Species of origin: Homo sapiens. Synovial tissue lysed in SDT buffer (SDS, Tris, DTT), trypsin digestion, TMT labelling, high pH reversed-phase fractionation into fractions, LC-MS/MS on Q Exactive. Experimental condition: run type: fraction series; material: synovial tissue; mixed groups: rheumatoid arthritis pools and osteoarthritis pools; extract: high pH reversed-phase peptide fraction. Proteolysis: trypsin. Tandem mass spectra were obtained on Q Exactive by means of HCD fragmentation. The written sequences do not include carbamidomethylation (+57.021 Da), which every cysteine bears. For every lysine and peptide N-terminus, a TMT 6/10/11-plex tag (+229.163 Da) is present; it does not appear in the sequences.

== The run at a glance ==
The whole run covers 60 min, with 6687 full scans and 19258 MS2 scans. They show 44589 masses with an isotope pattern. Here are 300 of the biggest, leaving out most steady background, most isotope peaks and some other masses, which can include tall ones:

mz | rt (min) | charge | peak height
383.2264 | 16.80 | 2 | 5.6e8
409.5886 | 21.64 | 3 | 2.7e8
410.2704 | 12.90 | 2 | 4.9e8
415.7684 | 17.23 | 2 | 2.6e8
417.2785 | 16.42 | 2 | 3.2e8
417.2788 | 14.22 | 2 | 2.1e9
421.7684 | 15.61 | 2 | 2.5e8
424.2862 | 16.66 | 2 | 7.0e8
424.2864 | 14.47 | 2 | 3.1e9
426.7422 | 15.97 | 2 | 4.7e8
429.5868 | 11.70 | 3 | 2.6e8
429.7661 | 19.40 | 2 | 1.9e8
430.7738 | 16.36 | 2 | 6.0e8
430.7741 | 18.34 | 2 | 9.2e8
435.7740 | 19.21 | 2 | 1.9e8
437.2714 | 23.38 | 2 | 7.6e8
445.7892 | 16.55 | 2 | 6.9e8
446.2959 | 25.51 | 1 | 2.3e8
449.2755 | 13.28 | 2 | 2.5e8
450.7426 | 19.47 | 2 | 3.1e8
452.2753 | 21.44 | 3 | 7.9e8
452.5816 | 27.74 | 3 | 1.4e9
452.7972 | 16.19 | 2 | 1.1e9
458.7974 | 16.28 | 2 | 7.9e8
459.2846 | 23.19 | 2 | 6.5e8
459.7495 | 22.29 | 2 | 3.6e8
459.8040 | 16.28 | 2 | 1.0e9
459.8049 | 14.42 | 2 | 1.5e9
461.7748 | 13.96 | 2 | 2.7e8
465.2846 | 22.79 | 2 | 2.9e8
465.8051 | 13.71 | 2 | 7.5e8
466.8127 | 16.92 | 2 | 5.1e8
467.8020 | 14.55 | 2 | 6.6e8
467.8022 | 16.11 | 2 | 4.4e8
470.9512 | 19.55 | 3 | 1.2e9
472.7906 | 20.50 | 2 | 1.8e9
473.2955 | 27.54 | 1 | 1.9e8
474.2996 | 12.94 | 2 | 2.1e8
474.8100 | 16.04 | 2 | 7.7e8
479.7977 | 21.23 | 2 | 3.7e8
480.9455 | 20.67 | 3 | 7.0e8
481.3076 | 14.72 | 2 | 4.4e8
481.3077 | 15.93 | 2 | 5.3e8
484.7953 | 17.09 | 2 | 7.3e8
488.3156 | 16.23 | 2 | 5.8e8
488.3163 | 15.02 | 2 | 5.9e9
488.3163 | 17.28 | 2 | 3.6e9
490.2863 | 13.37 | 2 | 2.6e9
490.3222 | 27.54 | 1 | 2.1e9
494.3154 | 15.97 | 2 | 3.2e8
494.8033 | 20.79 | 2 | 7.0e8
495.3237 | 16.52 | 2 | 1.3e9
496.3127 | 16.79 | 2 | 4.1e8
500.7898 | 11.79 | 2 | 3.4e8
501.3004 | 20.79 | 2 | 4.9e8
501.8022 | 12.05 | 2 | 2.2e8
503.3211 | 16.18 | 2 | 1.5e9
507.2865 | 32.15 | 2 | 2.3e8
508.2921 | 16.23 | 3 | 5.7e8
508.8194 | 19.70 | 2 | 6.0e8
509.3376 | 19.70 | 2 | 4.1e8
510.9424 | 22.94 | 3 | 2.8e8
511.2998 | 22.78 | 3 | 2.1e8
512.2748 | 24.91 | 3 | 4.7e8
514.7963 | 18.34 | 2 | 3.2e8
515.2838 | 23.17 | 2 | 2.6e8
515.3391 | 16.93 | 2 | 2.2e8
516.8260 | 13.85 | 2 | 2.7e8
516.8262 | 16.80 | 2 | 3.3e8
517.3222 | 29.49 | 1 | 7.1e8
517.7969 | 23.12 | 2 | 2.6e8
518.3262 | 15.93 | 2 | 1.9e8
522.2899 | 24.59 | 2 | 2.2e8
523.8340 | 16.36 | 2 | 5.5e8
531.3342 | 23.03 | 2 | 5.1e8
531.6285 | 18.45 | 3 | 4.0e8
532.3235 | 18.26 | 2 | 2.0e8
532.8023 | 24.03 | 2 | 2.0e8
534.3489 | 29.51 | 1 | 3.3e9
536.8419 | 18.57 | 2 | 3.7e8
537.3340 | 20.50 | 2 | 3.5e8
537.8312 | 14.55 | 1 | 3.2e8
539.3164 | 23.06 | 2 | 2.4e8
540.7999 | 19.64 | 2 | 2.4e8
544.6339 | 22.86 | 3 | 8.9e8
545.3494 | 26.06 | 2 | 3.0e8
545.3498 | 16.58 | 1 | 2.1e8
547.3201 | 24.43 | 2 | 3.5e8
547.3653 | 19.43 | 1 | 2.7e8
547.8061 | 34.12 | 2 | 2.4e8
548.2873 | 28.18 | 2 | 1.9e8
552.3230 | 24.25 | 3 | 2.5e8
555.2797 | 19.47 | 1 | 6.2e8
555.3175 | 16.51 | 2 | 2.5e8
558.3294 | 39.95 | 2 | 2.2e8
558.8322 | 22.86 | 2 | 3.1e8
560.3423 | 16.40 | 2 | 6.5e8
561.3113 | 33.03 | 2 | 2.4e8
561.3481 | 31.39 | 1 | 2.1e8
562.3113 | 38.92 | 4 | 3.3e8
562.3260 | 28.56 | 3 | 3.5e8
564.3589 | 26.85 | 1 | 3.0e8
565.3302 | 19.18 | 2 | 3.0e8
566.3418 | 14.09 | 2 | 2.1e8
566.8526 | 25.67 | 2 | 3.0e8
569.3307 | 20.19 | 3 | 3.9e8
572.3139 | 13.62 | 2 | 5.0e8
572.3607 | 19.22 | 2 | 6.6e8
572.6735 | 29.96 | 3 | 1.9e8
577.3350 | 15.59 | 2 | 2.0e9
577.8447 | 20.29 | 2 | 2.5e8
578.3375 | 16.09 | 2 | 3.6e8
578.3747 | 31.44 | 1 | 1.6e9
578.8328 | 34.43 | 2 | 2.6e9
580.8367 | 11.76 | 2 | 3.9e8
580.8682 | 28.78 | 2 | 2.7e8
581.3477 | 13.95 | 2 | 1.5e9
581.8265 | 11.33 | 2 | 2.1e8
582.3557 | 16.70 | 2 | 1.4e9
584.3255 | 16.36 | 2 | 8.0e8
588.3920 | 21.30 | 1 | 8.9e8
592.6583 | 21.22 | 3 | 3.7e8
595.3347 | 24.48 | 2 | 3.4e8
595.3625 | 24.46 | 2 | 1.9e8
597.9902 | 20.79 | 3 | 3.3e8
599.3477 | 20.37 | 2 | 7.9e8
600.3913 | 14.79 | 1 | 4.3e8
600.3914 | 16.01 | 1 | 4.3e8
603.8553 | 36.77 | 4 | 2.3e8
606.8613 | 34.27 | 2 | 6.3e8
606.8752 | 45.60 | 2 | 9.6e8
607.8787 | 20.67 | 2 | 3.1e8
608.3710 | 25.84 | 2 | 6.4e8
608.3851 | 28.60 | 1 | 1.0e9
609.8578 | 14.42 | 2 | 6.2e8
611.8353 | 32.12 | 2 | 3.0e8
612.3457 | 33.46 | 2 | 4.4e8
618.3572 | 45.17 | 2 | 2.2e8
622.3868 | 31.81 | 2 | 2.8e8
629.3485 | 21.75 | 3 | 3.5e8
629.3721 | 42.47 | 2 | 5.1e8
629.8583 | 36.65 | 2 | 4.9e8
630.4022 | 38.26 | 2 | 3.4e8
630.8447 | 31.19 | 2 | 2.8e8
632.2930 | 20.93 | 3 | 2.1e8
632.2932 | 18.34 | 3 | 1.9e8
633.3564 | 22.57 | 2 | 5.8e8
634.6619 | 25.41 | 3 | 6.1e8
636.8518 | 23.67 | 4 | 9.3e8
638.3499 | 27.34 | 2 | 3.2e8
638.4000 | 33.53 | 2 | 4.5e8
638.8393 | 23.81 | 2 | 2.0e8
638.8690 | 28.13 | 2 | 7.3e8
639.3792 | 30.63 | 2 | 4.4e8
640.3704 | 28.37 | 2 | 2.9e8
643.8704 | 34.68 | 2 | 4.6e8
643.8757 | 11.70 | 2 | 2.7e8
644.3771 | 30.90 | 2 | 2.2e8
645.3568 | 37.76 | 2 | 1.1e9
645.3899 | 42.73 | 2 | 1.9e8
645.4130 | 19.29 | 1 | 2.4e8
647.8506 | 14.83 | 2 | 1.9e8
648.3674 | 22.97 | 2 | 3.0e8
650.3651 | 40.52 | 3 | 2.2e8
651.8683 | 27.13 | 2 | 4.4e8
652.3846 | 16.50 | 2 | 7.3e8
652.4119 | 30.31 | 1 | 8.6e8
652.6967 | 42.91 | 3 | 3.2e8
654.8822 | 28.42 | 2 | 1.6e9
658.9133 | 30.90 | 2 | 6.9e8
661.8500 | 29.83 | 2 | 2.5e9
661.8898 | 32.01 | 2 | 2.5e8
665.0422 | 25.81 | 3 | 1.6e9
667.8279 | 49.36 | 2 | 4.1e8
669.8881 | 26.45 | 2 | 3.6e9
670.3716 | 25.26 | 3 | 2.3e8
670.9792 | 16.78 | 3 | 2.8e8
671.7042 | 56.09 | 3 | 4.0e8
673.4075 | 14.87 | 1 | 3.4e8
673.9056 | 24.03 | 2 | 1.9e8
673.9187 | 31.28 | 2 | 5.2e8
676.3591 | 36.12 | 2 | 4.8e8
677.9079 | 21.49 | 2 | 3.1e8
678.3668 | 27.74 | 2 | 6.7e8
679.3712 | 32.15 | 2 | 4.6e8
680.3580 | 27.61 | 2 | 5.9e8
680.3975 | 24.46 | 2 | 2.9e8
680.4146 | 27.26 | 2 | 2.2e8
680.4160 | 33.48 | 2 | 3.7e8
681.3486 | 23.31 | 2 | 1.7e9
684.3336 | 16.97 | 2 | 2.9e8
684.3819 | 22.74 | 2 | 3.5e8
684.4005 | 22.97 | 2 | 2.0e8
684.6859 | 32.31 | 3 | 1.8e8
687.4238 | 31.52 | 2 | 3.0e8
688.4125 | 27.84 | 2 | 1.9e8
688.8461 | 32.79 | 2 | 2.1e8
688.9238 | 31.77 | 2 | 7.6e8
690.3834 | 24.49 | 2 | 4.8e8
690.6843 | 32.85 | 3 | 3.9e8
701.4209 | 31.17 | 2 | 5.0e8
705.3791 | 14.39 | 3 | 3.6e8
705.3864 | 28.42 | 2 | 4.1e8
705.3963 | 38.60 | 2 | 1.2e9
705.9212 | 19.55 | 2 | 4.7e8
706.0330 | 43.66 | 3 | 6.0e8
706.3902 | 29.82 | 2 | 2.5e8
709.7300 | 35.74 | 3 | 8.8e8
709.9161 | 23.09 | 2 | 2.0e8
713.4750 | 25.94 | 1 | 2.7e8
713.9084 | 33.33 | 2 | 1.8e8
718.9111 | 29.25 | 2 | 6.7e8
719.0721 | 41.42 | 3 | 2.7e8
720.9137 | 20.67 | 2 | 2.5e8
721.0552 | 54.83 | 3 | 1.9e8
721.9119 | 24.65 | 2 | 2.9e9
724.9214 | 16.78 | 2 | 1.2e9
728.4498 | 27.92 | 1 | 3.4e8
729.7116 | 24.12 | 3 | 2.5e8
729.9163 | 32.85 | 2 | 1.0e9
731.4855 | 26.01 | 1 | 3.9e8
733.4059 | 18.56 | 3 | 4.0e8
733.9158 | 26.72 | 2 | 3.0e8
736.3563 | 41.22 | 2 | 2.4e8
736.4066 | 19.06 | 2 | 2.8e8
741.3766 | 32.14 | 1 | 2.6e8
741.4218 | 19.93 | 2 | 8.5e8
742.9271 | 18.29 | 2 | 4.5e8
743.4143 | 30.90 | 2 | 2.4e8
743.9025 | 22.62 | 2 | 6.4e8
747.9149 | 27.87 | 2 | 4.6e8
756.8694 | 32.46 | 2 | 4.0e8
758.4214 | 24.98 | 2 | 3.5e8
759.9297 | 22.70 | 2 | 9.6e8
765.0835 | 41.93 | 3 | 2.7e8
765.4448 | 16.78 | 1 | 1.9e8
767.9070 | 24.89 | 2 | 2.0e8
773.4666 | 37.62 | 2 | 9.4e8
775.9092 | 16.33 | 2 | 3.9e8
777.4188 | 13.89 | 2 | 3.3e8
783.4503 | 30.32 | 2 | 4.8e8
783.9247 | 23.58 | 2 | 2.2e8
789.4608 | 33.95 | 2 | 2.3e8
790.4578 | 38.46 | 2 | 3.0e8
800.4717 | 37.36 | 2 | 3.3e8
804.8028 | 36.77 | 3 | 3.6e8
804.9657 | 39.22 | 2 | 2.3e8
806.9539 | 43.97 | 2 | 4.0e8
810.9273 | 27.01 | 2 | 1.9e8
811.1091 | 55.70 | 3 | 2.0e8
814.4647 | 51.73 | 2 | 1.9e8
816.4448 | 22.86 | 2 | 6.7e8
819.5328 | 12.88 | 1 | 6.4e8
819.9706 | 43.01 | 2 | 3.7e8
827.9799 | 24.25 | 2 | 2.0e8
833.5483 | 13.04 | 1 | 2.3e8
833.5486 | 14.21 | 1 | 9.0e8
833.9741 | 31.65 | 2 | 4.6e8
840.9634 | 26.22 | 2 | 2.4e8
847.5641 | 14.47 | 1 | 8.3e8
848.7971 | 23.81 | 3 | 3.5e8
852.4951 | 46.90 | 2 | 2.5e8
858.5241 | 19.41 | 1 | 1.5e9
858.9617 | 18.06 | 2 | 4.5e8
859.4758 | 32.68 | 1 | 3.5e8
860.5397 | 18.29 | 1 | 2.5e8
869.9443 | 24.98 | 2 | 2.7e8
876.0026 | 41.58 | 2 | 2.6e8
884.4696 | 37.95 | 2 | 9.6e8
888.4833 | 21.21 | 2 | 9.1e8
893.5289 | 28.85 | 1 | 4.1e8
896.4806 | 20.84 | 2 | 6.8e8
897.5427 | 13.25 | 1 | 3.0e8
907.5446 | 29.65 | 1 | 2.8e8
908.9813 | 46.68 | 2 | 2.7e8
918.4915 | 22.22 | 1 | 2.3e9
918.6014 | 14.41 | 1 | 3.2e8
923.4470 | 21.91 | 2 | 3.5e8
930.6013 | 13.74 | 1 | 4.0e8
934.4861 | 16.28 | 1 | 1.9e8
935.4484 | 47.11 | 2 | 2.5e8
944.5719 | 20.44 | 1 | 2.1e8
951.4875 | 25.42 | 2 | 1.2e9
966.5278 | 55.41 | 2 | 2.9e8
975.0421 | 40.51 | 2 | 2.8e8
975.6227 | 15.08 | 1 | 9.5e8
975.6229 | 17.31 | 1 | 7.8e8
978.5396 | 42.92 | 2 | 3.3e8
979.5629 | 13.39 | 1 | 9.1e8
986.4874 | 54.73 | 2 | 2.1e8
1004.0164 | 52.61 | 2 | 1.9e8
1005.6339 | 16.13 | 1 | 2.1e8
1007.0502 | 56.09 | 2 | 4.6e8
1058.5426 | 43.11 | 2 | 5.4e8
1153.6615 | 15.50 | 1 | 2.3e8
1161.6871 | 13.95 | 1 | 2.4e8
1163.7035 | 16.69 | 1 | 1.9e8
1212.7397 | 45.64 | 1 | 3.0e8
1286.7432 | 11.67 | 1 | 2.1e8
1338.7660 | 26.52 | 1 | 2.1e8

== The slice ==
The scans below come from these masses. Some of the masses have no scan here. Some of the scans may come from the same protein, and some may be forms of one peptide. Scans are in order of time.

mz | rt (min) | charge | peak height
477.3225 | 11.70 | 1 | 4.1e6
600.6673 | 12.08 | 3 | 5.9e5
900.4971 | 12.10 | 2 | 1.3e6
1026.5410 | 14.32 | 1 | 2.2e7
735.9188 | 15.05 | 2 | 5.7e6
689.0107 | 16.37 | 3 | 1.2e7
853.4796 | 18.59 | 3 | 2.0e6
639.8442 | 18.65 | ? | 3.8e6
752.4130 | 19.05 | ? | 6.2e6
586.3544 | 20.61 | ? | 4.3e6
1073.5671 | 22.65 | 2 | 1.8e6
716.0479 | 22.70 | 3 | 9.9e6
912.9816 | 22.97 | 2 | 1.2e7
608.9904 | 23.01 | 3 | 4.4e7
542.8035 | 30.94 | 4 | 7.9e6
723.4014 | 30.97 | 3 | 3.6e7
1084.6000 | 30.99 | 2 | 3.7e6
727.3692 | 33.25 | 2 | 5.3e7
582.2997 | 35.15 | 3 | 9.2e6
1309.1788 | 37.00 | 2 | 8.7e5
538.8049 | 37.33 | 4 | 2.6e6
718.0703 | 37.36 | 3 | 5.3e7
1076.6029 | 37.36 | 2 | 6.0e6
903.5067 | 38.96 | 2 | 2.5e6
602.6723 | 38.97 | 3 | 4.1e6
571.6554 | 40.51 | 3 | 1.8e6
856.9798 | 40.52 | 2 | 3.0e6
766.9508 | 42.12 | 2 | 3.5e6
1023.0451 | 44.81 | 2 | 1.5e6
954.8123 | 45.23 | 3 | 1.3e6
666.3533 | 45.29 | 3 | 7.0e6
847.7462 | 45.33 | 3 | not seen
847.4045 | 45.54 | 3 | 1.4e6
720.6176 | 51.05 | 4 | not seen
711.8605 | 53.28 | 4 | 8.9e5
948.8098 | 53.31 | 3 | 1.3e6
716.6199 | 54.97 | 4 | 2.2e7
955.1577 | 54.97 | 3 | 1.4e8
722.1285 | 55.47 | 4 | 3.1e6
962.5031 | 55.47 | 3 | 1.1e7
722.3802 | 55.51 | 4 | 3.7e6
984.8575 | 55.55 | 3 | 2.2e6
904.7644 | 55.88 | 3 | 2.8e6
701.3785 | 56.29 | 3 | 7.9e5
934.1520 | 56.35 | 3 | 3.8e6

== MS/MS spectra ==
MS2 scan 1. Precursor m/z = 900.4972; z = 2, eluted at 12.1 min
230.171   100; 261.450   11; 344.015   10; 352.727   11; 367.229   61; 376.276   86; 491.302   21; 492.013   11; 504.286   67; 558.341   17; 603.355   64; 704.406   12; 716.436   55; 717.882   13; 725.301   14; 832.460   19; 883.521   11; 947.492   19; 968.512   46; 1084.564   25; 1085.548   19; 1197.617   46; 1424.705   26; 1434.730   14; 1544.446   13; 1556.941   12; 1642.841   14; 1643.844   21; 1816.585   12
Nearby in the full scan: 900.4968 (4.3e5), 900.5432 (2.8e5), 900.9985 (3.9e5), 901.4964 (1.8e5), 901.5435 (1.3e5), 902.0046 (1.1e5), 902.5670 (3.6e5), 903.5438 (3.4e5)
Peak annotations:
mz,ion
376.276,y1
491.302,y2
704.406,y4
832.460,y5
947.492,y6
1084.564,y7
1197.617,y8
367.229,b1
504.286,b2
603.355,b3
716.436,b4
968.512,b6
1424.705,b10
230.171,tag ion
Proposed peptide: HHVLHDQNVDK 0.99

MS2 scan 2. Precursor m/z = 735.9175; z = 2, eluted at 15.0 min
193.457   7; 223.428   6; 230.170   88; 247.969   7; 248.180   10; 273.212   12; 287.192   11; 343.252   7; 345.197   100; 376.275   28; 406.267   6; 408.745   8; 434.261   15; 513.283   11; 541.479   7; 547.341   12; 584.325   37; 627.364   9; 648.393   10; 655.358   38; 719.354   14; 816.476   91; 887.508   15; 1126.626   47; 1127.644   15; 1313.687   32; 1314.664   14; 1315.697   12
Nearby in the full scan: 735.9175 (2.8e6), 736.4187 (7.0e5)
Peak annotations:
mz,ion
376.275,y1
547.341,y3
648.393,y4
816.476,y6
408.745,y6²⁺
887.508,y7
1126.626,y10
345.197,b1
513.283,b3
584.325,b4
655.358,b5
627.364,a5
230.170,tag ion
Proposed peptide: DPAAAPATGNK 0.99

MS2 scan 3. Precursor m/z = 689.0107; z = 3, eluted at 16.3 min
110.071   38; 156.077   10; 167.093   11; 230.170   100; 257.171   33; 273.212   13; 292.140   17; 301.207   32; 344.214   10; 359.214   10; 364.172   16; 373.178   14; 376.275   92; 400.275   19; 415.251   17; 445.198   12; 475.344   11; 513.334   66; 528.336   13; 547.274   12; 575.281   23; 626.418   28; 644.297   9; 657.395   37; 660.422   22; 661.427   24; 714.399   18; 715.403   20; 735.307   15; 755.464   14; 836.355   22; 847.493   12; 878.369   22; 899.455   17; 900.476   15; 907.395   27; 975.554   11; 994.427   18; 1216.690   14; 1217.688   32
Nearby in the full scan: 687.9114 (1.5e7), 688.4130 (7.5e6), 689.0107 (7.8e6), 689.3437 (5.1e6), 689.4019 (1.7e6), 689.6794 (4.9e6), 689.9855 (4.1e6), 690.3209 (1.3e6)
Peak annotations:
mz,ion
376.275,y1
513.334,y2
257.171,y2²⁺
626.418,y3
755.464,y4
344.214,b1
415.251,b2
575.281,b3
735.307,b4
836.355,b5
907.395,b6
994.427,b7
110.071,Imm-H
230.170,tag ion
Proposed peptide: NACCTASTSQELHK 0.99

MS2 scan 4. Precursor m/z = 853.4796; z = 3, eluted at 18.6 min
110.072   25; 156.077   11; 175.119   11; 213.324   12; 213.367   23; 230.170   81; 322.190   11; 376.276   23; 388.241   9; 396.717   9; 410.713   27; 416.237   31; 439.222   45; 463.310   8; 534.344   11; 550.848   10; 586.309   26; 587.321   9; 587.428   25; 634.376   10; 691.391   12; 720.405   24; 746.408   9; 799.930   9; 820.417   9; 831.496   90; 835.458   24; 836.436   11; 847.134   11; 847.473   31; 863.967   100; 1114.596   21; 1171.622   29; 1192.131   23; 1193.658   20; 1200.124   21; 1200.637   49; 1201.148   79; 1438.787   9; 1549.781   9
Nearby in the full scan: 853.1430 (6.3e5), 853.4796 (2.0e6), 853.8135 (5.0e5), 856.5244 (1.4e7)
Peak annotations:
mz,ion
376.276,y1
463.310,y2
534.344,y3
720.405,y5
863.967,y14²⁺
587.428,b1
831.496,b3
550.848,b5²⁺
634.376,b7-NH3²⁺
847.134,prec-H2O³⁺
847.473,prec-NH3³⁺
230.170,tag ion
Proposed peptide: KEDLRPSAPQQEGEASK as its M+1 isotope 0.90

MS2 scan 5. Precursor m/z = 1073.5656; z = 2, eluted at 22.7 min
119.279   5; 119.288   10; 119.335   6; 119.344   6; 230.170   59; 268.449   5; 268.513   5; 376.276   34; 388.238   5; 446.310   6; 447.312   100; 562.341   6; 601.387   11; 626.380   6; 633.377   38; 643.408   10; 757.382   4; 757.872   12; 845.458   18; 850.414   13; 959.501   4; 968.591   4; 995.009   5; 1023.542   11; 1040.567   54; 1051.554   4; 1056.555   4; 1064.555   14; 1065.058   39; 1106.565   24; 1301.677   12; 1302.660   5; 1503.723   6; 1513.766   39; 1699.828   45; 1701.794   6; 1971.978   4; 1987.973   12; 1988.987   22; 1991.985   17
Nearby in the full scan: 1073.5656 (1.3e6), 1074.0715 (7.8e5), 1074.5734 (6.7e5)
Peak annotations:
mz,ion
376.276,y1
447.312,y2
562.341,y3
633.377,y4
845.458,y6
959.501,y7
1106.565,y8
1503.723,y12
388.238,b2
643.408,b4
1040.567,b8
1301.677,b10
1513.766,b12
757.382,b12²⁺
1699.828,b14
850.414,b14²⁺
626.380,b4-NH3
1023.542,b8-NH3
1064.555,prec-H2O²⁺
1065.058,prec-NH3²⁺
230.170,tag ion
Proposed peptide: GTVRPANDFNPDADAK 0.99

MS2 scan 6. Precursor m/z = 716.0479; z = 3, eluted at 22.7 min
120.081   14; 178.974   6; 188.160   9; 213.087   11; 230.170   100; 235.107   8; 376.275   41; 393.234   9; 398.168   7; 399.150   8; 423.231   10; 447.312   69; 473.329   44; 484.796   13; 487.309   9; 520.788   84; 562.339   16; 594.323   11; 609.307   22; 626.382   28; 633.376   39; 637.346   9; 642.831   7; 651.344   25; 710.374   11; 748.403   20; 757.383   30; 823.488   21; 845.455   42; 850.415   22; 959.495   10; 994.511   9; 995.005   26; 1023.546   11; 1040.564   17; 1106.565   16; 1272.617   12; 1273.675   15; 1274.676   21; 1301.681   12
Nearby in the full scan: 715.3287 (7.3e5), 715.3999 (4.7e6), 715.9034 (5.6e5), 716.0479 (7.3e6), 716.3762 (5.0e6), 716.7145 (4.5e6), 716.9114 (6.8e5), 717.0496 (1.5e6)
The same neutral mass as scan 5, in a different charge state and at about the same time. The peaks in common include scan 5's b14²⁺, y1, y2, y3, y4, y6, y7 and y8.
Peak annotations:
mz,ion
376.275,y1
447.312,y2
562.339,y3
633.376,y4
748.403,y5
845.455,y6
423.231,y6²⁺
959.495,y7
1106.565,y8
487.309,b3
1040.564,b8
520.788,b8²⁺
594.323,b9²⁺
1301.681,b10
651.344,b10²⁺
757.383,b12²⁺
850.415,b14²⁺
626.382,b4-NH3
1023.546,b8-NH3
642.831,b10-NH3²⁺
710.374,prec-NH3³⁺
213.087,int(PD)
398.168,int(PAND)
399.150,int(PDAD)
120.081,Imm-F
230.170,tag ion
Proposed peptide: GTVRPANDFNPDADAK 0.99

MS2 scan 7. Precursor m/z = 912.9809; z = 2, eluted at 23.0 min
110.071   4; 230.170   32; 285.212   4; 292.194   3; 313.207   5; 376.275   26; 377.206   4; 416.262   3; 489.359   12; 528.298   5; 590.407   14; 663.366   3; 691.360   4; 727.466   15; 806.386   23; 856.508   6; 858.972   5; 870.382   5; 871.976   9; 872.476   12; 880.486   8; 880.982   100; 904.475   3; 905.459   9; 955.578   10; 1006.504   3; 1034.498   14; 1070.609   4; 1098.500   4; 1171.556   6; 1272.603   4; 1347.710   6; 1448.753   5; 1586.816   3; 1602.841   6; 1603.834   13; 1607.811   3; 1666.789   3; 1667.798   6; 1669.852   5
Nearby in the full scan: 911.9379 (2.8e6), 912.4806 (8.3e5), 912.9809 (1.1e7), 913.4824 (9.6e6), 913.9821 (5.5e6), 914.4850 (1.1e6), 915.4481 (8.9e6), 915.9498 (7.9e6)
Peak annotations:
mz,ion
376.275,y1
489.359,y2
590.407,y3
727.466,y4
856.508,y5
955.578,y6
1070.609,y7
1347.710,y9
1448.753,y10
377.206,b1
870.382,b5
1098.500,b7
528.298,b3-CH4SO
691.360,b4-CH4SO
806.386,b5-CH4SO
905.459,b6-CH4SO
1034.498,b7-CH4SO
1171.556,b8-CH4SO
1272.603,b9-CH4SO
880.982,prec-CH4SO²⁺
904.475,prec-NH3²⁺
110.071,Imm-H
230.170,tag ion
Proposed peptide: M(ox)TNYDVEHTIK 0.99

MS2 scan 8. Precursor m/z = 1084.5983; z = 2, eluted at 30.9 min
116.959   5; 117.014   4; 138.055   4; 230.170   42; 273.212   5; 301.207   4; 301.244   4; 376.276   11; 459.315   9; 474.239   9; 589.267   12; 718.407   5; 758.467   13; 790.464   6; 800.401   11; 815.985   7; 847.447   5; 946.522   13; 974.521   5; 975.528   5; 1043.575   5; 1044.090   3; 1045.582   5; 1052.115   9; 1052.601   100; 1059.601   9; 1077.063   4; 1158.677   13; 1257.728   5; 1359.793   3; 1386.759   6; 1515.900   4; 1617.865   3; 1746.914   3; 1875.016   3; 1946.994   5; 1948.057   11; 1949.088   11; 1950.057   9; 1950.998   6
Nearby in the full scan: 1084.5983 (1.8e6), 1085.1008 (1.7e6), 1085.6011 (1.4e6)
Peak annotations:
mz,ion
376.276,y1
790.464,y9²⁺
474.239,b2
589.267,b3
946.522,b4
1059.601,b5
1158.677,b6
1257.728,b7
459.315,y2-CH4SO
718.407,y4-CH4SO
1045.582,y7-CH4SO
758.467,y9-CH4SO²⁺
1052.601,prec-CH4SO²⁺
230.170,tag ion
Proposed peptide: EDDKLVVECVM(ox)K 0.99

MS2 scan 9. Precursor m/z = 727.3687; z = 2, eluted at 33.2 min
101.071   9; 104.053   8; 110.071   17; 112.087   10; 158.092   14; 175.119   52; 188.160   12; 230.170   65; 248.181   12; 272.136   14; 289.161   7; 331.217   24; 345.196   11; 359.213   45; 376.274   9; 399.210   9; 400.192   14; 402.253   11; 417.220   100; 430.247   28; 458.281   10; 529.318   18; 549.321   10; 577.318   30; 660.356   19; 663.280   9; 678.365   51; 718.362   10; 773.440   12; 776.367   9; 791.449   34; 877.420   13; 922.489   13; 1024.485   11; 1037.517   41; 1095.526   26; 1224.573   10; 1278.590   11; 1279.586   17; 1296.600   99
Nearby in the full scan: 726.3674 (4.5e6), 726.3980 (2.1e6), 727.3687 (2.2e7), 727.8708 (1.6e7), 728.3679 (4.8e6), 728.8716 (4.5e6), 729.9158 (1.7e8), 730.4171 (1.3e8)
Peak annotations:
mz,ion
175.119,y1
289.161,y2
417.220,y3
776.367,y6
877.420,y7
1024.485,y8
1095.526,y9
359.213,b1
430.247,b2
577.318,b3
678.365,b4
791.449,b5
922.489,b6
1037.517,b7
158.092,y1-NH3
272.136,y2-NH3
399.210,y3-H2O
400.192,y3-NH3
660.356,b4-H2O
773.440,b5-H2O
331.217,a1
402.253,a2
549.321,a3
718.362,prec-H2O²⁺
101.071,Imm-Q
104.053,Imm-M
112.087,Imm-R-NH3
230.170,tag ion
Proposed peptide: EAFTIMDQNR 0.95

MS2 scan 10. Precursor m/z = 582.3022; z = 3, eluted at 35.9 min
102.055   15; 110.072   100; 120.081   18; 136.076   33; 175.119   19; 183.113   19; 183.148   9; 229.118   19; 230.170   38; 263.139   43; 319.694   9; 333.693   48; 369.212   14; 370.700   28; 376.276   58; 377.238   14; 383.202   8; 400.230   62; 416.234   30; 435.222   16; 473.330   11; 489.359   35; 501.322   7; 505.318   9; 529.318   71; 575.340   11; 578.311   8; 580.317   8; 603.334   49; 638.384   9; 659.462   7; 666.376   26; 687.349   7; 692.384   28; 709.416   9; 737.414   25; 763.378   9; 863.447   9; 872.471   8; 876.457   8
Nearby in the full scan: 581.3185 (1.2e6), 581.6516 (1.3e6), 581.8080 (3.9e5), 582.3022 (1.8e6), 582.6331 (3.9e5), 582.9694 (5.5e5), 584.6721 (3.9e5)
Peak annotations:
mz,ion
175.119,y1
400.230,y3
763.378,y6
876.457,y7
377.238,b1
603.334,b3
370.700,b4²⁺
435.222,b5²⁺
383.202,y3-NH3
575.340,a3
102.055,Imm-E
110.072,Imm-H
120.081,Imm-F
230.170,tag ion
Proposed peptide: FPEHELTFDPQR 0.99

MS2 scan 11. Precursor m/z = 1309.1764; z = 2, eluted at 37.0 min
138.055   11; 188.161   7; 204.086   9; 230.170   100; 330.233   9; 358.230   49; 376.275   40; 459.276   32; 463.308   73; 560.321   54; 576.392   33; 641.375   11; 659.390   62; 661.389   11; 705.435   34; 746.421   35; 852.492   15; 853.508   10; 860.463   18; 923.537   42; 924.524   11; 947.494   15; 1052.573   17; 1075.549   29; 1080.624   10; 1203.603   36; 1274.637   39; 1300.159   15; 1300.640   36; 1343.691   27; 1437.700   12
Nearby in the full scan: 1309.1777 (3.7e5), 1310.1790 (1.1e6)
Peak annotations:
mz,ion
376.275,y1
463.308,y2
576.392,y3
705.435,y4
852.492,y5
923.537,y6
1052.573,y7
1343.691,y9
358.230,b1
459.276,b2
560.321,b3
659.390,b4
746.421,b5
860.463,b6
947.494,b7
1075.549,b8
1203.603,b9
1274.637,b10
1437.700,b11
641.375,b4-H2O
330.233,a1
1300.159,prec-H2O²⁺
1300.640,prec-NH3²⁺
230.170,tag ion
Proposed peptide: QTTVSNSQQAYQEAFEISK 0.99

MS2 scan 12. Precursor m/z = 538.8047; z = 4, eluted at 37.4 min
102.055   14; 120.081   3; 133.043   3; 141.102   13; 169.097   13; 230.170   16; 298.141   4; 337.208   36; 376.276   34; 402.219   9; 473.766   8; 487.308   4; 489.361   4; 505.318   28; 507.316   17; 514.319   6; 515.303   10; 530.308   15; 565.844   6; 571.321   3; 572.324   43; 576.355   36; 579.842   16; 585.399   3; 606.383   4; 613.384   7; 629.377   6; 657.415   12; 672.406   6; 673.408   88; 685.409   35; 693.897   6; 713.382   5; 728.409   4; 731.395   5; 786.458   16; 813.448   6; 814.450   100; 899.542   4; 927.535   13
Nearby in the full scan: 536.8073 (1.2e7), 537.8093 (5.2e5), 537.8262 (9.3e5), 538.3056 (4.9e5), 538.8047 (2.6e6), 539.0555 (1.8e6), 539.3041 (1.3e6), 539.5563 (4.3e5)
Peak annotations:
mz,ion
376.276,y1
507.316,y2
606.383,y3
473.766,b4²⁺
530.308,b5²⁺
579.842,b6²⁺
629.377,b7²⁺
693.897,b8²⁺
102.055,Imm-E
133.043,Imm-C(cam)
230.170,tag ion
Proposed peptide: EDDKLVVECVMK 0.99

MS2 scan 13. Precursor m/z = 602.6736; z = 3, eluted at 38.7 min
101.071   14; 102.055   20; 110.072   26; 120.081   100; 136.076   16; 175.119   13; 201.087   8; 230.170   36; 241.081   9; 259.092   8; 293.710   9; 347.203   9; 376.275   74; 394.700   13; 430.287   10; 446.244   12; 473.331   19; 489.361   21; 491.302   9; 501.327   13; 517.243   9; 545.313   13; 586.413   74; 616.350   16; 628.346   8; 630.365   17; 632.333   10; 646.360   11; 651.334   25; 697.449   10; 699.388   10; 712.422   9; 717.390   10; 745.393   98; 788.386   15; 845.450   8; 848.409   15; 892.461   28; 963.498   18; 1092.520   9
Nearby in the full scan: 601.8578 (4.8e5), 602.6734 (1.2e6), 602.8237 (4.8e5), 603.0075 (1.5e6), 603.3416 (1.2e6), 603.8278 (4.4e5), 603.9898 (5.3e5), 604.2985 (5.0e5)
Peak annotations:
mz,ion
376.275,y1
489.361,y2
586.413,y3
293.710,y3²⁺
430.287,b2
501.327,b3
630.365,b4
745.393,b5
892.461,b6
963.498,b7
697.449,y4-NH3
473.331,a3
201.087,int(AE)
101.071,Imm-Q
102.055,Imm-E
120.081,Imm-F
230.170,tag ion
Proposed peptide: SLAEDFAEQPIK 0.99

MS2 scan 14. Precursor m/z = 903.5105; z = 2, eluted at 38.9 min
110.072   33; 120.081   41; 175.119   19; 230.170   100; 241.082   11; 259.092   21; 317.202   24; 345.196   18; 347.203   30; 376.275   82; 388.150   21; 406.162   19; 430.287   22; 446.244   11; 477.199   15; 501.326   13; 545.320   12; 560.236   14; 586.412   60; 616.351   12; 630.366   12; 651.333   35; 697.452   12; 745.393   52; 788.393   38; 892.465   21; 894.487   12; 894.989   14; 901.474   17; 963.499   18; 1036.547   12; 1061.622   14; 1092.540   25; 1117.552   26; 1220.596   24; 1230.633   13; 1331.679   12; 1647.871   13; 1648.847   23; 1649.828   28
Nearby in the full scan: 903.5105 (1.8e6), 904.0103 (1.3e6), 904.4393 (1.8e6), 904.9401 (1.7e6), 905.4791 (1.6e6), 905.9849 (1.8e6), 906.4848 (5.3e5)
Same neutral mass as scan 13, at another charge and at about the same time. The peaks in common include scan 13's b2, b3, b4, b5, b6, b7, y1 and y3.
Peak annotations:
mz,ion
376.275,y1
586.412,y3
1061.622,y7
317.202,b1
430.287,b2
501.326,b3
630.366,b4
745.393,b5
892.465,b6
963.499,b7
1092.540,b8
1220.596,b9
894.989,prec-NH3²⁺
120.081,Imm-F
230.170,tag ion
Proposed peptide: SLAEDFAEQPIK 0.99

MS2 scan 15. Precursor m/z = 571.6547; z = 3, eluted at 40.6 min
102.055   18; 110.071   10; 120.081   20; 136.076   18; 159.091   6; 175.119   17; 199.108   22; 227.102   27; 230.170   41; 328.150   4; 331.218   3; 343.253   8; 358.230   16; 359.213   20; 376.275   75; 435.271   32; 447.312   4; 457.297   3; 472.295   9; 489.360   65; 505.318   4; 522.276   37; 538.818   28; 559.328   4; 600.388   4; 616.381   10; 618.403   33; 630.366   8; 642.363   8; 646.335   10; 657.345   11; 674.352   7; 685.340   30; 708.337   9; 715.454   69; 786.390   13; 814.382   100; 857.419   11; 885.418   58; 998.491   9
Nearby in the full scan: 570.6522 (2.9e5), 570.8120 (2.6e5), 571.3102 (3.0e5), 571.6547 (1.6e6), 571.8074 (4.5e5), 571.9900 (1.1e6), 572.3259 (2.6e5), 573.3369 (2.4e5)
Peak annotations:
mz,ion
376.275,y1
489.360,y2
618.403,y3
715.454,y4
358.230,y4²⁺
359.213,b1
522.276,b2
685.340,b3
814.382,b4
885.418,b5
600.388,y3-H2O
331.218,a1
657.345,a3
786.390,a4
857.419,a5
199.108,int(PE-CO)
227.102,int(PE)
102.055,Imm-E
136.076,Imm-Y
230.170,tag ion
Proposed peptide: EYYEALPELK 0.99

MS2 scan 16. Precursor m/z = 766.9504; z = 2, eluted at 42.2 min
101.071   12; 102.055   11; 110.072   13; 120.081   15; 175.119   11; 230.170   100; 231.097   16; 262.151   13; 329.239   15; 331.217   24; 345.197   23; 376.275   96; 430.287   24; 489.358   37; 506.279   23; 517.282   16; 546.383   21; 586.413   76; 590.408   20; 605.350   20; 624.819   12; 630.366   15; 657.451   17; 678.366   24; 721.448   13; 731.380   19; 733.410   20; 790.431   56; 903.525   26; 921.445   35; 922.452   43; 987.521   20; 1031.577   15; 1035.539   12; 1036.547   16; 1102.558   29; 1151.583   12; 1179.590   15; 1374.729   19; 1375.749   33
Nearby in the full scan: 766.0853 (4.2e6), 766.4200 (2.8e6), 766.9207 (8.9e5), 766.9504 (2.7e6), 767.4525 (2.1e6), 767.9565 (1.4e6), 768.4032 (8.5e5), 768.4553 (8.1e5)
Peak annotations:
mz,ion
376.275,y1
546.383,y3
345.197,b1
517.282,b3
630.366,b4
987.521,b7
102.055,Imm-E
230.170,tag ion
Proposed peptide: DTALLEDLGK 0.99

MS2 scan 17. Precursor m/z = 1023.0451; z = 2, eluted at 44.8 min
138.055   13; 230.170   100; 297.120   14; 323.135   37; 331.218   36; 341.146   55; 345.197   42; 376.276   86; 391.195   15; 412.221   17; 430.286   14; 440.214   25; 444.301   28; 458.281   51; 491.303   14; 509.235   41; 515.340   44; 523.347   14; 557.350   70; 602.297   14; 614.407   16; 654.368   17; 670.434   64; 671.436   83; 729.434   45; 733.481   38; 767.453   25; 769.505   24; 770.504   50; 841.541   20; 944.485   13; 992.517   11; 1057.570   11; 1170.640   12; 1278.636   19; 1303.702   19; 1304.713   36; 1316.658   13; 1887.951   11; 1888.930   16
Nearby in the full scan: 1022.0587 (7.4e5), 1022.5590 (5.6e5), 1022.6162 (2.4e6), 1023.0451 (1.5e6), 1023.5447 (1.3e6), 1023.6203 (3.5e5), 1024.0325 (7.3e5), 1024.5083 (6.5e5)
Peak annotations:
mz,ion
376.276,y1
491.303,y2
654.368,y3
767.453,y4
1316.658,y9
331.218,b1
444.301,b2
515.340,b3
614.407,b4
729.434,b5
1278.636,b10
230.170,tag ion
Proposed peptide: TIAVDFASEDIYDK 0.99

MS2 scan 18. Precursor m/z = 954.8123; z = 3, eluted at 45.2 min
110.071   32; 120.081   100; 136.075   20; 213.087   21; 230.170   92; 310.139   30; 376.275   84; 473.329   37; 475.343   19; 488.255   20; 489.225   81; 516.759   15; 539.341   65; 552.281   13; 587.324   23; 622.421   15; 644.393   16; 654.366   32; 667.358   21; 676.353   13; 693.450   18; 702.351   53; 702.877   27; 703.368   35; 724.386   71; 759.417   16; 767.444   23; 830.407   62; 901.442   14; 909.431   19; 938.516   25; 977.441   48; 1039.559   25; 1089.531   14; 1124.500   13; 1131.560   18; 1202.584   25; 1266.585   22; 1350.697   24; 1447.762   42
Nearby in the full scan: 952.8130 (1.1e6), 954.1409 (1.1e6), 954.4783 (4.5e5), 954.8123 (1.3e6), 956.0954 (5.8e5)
Peak annotations:
mz,ion
376.275,y1
539.341,y2
654.366,y3
767.444,y4
938.516,y6
1039.559,y7
1350.697,y10
1447.762,y11
724.386,y11²⁺
488.255,b2
587.324,b3
702.351,b4
830.407,b5
977.441,b6
1124.500,b7
1266.585,b9
1202.584,b9-CH4SO
213.087,int(PD)
310.139,int(PPD)
120.081,Imm-F
136.075,Imm-Y
230.170,tag ion
Proposed peptide: EEVDQM(ox)FAAFPPDVTGNLDYK as its M+2 isotope 0.99

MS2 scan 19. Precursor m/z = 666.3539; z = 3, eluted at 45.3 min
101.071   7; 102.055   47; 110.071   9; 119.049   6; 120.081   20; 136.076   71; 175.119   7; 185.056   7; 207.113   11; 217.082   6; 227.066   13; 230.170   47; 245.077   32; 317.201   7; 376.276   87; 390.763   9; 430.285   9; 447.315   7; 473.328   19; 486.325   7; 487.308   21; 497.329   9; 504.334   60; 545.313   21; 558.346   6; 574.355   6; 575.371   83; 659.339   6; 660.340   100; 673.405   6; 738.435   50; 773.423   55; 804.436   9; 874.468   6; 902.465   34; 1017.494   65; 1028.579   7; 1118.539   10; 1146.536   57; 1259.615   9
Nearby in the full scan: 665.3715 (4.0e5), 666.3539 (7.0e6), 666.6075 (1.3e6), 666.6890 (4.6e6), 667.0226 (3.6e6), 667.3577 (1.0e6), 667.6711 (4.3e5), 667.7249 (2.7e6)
Peak annotations:
mz,ion
376.276,y1
504.334,y2
575.371,y3
738.435,y4
317.201,b1
430.285,b2
545.313,b3
660.340,b4
773.423,b5
902.465,b6
1017.494,b7
1146.536,b8
1259.615,b9
486.325,y2-H2O
487.308,y2-NH3
558.346,y3-NH3
874.468,a6
1118.539,a8
217.082,int(ED-CO)
227.066,int(ED-H2O)
245.077,int(ED)
101.071,Imm-Q
102.055,Imm-E
136.076,Imm-Y
230.170,tag ion
Proposed peptide: SIDDLEDELYAQK 0.99

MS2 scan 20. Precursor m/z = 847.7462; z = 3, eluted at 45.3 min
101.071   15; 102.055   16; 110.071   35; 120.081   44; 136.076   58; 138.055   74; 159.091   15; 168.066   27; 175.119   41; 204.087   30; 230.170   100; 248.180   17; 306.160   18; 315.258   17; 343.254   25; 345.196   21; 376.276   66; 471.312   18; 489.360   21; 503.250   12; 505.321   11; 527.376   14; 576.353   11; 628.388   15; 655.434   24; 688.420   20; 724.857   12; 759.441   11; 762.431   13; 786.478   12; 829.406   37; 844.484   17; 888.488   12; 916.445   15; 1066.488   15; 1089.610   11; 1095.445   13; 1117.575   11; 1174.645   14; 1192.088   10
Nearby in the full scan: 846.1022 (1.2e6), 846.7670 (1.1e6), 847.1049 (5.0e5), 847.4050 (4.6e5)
Peak annotations:
mz,ion
175.119,y1
829.406,y7
343.254,b1
527.376,b3
655.434,b4
786.478,b5
1174.645,b9
315.258,a1
101.071,Imm-Q
102.055,Imm-E
120.081,Imm-F
230.170,tag ion
Proposed peptide: ILAQMTGTEFM(ox)QDPDEEALR as its M+1 isotope 0.90

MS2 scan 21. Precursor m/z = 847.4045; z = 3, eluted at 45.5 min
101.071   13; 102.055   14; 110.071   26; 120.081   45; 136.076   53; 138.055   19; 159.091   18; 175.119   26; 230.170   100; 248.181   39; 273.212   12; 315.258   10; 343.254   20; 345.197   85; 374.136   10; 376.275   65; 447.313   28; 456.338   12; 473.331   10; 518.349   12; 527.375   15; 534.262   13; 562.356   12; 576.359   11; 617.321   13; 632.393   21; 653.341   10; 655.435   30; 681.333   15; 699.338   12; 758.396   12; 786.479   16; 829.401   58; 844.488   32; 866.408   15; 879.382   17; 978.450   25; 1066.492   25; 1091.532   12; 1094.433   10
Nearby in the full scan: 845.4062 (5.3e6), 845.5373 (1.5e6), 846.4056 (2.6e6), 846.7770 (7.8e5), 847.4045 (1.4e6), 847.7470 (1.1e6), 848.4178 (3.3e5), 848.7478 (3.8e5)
Peak annotations:
mz,ion
175.119,y1
617.321,y5
829.401,y7
343.254,b1
456.338,b2
527.375,b3
655.435,b4
786.479,b5
315.258,a1
101.071,Imm-Q
102.055,Imm-E
120.081,Imm-F
230.170,tag ion
Proposed peptide: ILAQMTGTEFM(ox)QDPDEEALR 0.85 / anything else 0.15

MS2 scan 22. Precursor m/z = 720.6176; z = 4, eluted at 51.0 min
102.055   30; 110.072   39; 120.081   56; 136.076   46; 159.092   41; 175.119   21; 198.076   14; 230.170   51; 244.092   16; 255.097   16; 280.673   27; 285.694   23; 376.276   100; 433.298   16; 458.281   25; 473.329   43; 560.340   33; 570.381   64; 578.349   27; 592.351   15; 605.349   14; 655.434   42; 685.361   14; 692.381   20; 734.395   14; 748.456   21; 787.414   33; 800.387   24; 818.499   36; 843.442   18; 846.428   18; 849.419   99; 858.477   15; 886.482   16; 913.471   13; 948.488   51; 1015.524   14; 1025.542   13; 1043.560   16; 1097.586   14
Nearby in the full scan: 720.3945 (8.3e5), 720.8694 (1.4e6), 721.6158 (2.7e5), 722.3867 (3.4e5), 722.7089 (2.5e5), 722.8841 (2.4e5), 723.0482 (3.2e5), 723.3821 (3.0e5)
Peak annotations:
mz,ion
376.276,y1
578.349,y2
748.456,y4
1097.586,y7
458.281,b2
605.349,b3
734.395,b4
849.419,b5
948.488,b6
560.340,y2-H2O
1043.560,b7-H2O
102.055,Imm-E
110.072,Imm-H
120.081,Imm-F
159.092,Imm-W
230.170,tag ion
Proposed peptide: IDFEDVIAEPEGTHSFDGIW(ox)K 0.40 / anything else 0.60

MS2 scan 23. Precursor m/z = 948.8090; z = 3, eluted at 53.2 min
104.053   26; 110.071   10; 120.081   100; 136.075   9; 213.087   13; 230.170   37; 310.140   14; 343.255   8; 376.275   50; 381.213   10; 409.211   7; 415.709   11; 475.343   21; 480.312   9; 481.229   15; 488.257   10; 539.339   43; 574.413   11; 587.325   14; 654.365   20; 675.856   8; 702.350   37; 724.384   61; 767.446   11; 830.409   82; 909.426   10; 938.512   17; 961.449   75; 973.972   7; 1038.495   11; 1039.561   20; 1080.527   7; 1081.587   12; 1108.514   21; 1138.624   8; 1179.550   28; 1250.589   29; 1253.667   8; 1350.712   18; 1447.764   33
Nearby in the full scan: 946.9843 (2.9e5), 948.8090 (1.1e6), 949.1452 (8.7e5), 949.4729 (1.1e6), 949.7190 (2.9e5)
Peak annotations:
mz,ion
376.275,y1
539.339,y2
654.365,y3
767.446,y4
938.512,y6
1039.561,y7
1138.624,y8
1253.667,y9
1350.712,y10
675.856,y10²⁺
1447.764,y11
724.384,y11²⁺
488.257,b2
587.325,b3
702.350,b4
830.409,b5
961.449,b6
1108.514,b7
1179.550,b8
1250.589,b9
1080.527,a7
213.087,int(PD)
310.140,int(PPD)
409.211,int(PPDV)
104.053,Imm-M
120.081,Imm-F
136.075,Imm-Y
230.170,tag ion
Proposed peptide: EEVDQMFAAFPPDVTGNLDYK 0.99

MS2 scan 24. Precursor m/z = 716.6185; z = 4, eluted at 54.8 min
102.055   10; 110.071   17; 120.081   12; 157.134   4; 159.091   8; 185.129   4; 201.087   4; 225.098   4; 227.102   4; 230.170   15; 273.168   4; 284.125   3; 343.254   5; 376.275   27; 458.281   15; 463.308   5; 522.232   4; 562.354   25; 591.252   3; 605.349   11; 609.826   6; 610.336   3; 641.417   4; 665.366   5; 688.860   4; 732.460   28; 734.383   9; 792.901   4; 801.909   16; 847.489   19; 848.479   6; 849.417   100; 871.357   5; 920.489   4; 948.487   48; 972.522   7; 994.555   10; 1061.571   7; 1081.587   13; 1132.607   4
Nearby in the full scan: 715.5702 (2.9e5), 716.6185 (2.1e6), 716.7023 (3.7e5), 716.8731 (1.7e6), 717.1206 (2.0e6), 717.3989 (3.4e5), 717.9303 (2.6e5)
Peak annotations:
mz,ion
376.275,y1
562.354,y2
732.460,y4
847.489,y5
994.555,y6
1081.587,y7
609.826,y8²⁺
688.860,y10²⁺
801.909,y12²⁺
343.254,b1
458.281,b2
605.349,b3
849.417,b5
948.487,b6
1061.571,b7
1132.607,b8
273.168,y2-NH3²⁺
792.901,y12-H2O²⁺
920.489,a6
157.134,int(IA-CO)
185.129,int(IA)
201.087,int(AE)
225.098,int(HS)
227.102,int(EP)
284.125,int(PEG)
522.232,int(PEGTH)
102.055,Imm-E
110.071,Imm-H
120.081,Imm-F
159.091,Imm-W
230.170,tag ion
Proposed peptide: IDFEDVIAEPEGTHSFDGIWK 0.99

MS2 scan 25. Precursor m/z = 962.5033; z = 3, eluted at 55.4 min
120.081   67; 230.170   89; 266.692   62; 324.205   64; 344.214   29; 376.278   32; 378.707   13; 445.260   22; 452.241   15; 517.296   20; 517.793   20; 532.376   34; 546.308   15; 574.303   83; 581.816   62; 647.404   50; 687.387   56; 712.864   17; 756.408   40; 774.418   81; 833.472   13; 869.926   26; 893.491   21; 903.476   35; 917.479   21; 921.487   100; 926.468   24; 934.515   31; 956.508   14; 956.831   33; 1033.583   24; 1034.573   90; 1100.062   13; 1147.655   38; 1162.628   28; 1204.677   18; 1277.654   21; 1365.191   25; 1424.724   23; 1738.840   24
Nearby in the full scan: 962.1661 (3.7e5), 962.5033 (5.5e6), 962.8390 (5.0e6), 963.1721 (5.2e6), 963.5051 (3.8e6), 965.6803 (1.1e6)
Peak annotations:
mz,ion
376.278,y1
532.376,y2
266.692,y2²⁺
647.404,y3
324.205,y3²⁺
833.472,y5
934.515,y6
1033.583,y7
517.296,y7²⁺
1162.628,y8
581.816,y8²⁺
1277.654,y9
1424.724,y10
712.864,y10²⁺
1738.840,y13
869.926,y13²⁺
926.468,y14²⁺
1100.062,y17²⁺
344.214,b1
445.260,b2
574.303,b3
687.387,b4
774.418,b5
921.487,b6
1034.573,b7
1147.655,b8
1204.677,b9
756.408,b5-H2O
903.476,b6-H2O
546.308,a3
893.491,a6
956.831,prec-NH3³⁺
120.081,Imm-F
230.170,tag ion
517.793,y7²⁺ 13C
Proposed peptide: NTEISFILGQEFDEVTADDRK 0.99

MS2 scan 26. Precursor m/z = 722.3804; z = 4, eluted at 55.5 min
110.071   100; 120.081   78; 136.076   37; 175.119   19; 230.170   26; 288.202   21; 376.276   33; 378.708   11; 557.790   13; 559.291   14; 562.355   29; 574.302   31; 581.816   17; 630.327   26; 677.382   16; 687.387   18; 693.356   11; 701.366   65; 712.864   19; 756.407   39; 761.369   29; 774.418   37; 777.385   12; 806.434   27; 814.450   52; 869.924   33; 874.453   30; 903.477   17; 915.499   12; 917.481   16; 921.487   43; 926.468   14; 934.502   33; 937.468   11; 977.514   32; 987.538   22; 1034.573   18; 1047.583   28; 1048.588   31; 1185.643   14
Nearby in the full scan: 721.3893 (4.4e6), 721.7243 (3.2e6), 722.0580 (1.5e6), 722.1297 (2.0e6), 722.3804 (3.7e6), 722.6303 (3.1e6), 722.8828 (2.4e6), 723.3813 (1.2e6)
Peak annotations:
mz,ion
376.276,y1
581.816,y8²⁺
712.864,y10²⁺
777.385,y11²⁺
869.924,y13²⁺
926.468,y14²⁺
574.302,b3
687.387,b4
774.418,b5
921.487,b6
1034.573,b7
917.481,y6-NH3
630.327,y9-H2O²⁺
756.407,b5-H2O
903.477,b6-H2O
120.081,Imm-F
230.170,tag ion
Proposed peptide: NTEISFILGQEFDEVTADDRK as its M+1 isotope 0.99

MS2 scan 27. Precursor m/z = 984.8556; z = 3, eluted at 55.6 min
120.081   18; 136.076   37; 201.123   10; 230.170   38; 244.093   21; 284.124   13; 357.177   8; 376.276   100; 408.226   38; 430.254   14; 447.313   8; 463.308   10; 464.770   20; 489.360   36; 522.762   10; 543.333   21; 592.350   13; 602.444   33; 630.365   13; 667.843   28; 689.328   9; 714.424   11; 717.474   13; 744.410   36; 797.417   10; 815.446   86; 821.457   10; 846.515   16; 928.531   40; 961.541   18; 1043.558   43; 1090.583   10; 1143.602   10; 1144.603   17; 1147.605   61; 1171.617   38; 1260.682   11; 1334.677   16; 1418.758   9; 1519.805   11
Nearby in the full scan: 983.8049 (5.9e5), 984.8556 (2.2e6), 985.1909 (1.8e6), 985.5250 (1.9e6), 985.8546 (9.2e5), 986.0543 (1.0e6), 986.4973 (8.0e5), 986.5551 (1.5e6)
Peak annotations:
mz,ion
376.276,y1
489.360,y2
602.444,y3
717.474,y4
846.515,y5
961.541,y6
1090.583,y7
1147.605,y8
1260.682,y9
1418.758,y11
1519.805,y12
430.254,b2
543.333,b3
630.365,b4
744.410,b5
815.446,b6
928.531,b7
1043.558,b8
1171.617,b9
1334.677,b10
201.123,int(IS)
244.093,int(DQ)
357.177,int(IDQ)
136.076,Imm-Y
230.170,tag ion
Proposed peptide: AEISNAIDQYVTGTIGEDEDLIK 0.99

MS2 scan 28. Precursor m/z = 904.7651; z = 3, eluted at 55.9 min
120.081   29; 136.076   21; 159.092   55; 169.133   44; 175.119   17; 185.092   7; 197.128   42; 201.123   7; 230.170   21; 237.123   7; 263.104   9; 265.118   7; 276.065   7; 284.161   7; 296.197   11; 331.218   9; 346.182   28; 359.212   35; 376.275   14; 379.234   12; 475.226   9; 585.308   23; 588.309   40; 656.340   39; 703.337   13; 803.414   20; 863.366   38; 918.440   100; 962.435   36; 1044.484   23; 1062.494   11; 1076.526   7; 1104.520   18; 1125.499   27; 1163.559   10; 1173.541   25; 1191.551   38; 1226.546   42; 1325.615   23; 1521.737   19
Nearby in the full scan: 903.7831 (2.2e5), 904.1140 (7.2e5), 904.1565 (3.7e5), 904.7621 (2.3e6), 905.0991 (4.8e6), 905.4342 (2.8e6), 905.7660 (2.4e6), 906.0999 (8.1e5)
Peak annotations:
mz,ion
175.119,y1
346.182,y3
475.226,y4
588.309,y5
703.337,y6
863.366,y7
962.435,y8
1125.499,y9
1226.546,y10
1325.615,y11
1521.737,y13
359.212,b1
585.308,b3
656.340,b4
803.414,b5
918.440,b6
1104.520,b7
1191.551,b8
1173.541,b8-H2O
331.218,a1
1076.526,a7
1163.559,a8
169.133,int(PV-CO)
185.092,int(SP)
197.128,int(PV)
201.123,int(VT)
237.123,int(TY-CO)
263.104,int(FD)
265.118,int(TY)
276.065,int(CD)
284.161,int(SPV)
296.197,int(PVV)
120.081,Imm-F
136.076,Imm-Y
159.092,Imm-W
230.170,tag ion
Proposed peptide: EPEAFDWSPVVTYVCDLEGNR 0.99

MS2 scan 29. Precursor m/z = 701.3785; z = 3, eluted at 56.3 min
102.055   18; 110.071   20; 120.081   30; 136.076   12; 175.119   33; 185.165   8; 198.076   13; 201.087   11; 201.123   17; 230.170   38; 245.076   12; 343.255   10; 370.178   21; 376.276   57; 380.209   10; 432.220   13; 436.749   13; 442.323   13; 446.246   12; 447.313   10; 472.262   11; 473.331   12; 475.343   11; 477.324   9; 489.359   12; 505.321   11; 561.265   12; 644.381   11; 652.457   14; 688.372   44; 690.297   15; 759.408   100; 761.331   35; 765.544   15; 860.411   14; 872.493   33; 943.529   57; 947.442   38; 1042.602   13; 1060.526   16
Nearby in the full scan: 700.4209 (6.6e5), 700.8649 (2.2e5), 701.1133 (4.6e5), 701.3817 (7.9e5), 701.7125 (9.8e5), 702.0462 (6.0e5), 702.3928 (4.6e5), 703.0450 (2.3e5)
Peak annotations:
mz,ion
175.119,y1
432.220,y4
561.265,y5
860.411,y8
947.442,y9
1060.526,y10
688.372,b4
759.408,b5
872.493,b6
943.529,b7
1042.602,b8
201.087,int(AE)
201.123,int(LS)
245.076,int(ED)
102.055,Imm-E
230.170,tag ion
Proposed peptide: TIEDAIAVLSVAEEAADR 0.98

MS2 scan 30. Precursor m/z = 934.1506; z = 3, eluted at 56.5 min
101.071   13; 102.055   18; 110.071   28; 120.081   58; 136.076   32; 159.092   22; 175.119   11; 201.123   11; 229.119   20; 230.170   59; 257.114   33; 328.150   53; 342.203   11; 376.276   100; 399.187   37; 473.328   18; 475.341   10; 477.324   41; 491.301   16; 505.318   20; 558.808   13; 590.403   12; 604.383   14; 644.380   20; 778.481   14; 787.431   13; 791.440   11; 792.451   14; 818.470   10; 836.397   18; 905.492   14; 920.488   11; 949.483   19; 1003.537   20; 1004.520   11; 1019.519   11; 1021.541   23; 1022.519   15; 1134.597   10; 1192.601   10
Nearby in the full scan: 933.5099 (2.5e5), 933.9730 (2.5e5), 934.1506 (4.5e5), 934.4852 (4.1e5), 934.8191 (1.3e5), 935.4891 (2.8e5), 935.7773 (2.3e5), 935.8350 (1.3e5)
Peak annotations:
mz,ion
376.276,y1
477.324,y2
590.403,y3
778.481,y5
644.380,b4
791.440,b5
920.488,b6
1021.541,b7
1003.537,b7-H2O
342.203,int(LVE)
102.055,Imm-E
120.081,Imm-F
230.170,tag ion
Proposed peptide: VESVFETLVEDSAEEESTLTK 0.90

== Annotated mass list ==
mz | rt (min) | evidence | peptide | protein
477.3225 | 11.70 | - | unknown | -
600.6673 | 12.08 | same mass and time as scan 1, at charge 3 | HHVLHDQNVDK | OGDH
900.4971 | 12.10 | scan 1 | HHVLHDQNVDK | OGDH
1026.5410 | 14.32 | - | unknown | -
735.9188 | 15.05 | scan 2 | DPAAAPATGNK | OGDH
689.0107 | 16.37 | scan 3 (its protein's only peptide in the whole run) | NACCTASTSQELHK | FOLR2 (or a close relative) (rests on one peptide)
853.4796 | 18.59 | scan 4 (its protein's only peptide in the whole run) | KEDLRPSAPQQEGEASK as its M+1 isotope | SNCG (rests on one peptide)
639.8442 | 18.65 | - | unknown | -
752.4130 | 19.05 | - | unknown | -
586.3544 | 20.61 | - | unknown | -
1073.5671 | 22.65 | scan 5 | GTVRPANDFNPDADAK | ANXA6
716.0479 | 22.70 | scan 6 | GTVRPANDFNPDADAK | ANXA6
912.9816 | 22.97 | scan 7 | M(ox)TNYDVEHTIK | ANXA6
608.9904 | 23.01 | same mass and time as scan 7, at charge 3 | M(ox)TNYDVEHTIK | ANXA6
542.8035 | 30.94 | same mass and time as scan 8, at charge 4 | EDDKLVVECVM(ox)K | FABP4
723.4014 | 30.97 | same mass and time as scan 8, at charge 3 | EDDKLVVECVM(ox)K | FABP4
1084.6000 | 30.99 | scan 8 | EDDKLVVECVM(ox)K | FABP4
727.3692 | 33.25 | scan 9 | EAFTIMDQNR | MYL2 (or a close relative)
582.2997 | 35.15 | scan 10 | FPEHELTFDPQR | HYOU1
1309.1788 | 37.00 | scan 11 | QTTVSNSQQAYQEAFEISK | YWHAB
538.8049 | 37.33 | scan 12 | EDDKLVVECVMK | FABP4
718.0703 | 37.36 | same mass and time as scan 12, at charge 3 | EDDKLVVECVMK | FABP4
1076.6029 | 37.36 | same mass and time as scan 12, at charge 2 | EDDKLVVECVMK | FABP4
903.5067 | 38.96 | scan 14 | SLAEDFAEQPIK | HYOU1
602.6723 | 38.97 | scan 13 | SLAEDFAEQPIK | HYOU1
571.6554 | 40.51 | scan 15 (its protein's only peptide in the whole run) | EYYEALPELK | PYGL (rests on one peptide)
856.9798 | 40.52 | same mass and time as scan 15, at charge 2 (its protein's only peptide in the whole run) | EYYEALPELK | PYGL (rests on one peptide)
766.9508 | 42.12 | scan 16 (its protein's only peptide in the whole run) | DTALLEDLGK | METTL26 (rests on one peptide)
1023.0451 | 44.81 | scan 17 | TIAVDFASEDIYDK | HSD17B12
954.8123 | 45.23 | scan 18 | EEVDQM(ox)FAAFPPDVTGNLDYK as its M+2 isotope | MYL2
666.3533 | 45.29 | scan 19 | SIDDLEDELYAQK | TPM1
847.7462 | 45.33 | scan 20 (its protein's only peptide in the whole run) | ILAQMTGTEFM(ox)QDPDEEALR as its M+1 isotope | LDB3 (rests on one peptide)
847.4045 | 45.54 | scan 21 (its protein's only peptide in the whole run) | ILAQMTGTEFM(ox)QDPDEEALR | LDB3 (rests on one peptide)
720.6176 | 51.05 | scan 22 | IDFEDVIAEPEGTHSFDGIW(ox)K (only a guess) | CAV1, if the peptide is right
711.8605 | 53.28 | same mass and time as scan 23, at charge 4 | EEVDQMFAAFPPDVTGNLDYK | MYL2
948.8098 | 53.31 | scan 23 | EEVDQMFAAFPPDVTGNLDYK | MYL2
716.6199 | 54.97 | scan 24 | IDFEDVIAEPEGTHSFDGIWK | CAV1
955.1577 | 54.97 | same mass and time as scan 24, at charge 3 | IDFEDVIAEPEGTHSFDGIWK | CAV1
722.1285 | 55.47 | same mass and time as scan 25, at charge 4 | NTEISFILGQEFDEVTADDRK | FABP4
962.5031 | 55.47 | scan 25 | NTEISFILGQEFDEVTADDRK | FABP4
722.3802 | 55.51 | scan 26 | NTEISFILGQEFDEVTADDRK as its M+1 isotope | FABP4
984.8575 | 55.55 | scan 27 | AEISNAIDQYVTGTIGEDEDLIK | ATIC
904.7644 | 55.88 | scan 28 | EPEAFDWSPVVTYVCDLEGNR | NNMT
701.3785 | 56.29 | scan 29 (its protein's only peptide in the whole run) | TIEDAIAVLSVAEEAADR | CCDC124 (rests on one peptide)
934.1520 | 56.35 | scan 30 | VESVFETLVEDSAEEESTLTK | HYOU1

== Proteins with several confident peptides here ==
- Scans 1 and 2: 2 peptides of 2-oxoglutarate dehydrogenase complex component E1 (OGDH, Q02218). These scans cover residues 687-697 and 989-999 of its 1023 residues.
- Scans 5, 6 and 7: 2 peptides of Annexin A6 (ANXA6, P08133). These scans cover residues 355-370 and 569-579 of its 673 residues.
- Scans 8, 12, 25 and 26: 2 peptides of Fatty acid-binding protein, adipocyte (FABP4, P15090). These scans cover residues 60-80 and 110-121 of its 132 residues.
- Scans 9, 18 and 23: 2 peptides of Myosin regulatory light chain 2, ventricular/cardiac muscle isoform (MYL2, P10916). These scans cover residues 31-40 and 133-153 of its 166 residues. 1 of the peptides could also come from a close relative.
- Scans 10, 13, 14 and 30: 3 peptides of Hypoxia up-regulated protein 1 (HYOU1, Q9Y4L1). These scans cover residues 120-131, 159-170 and 556-576 of its 999 residues.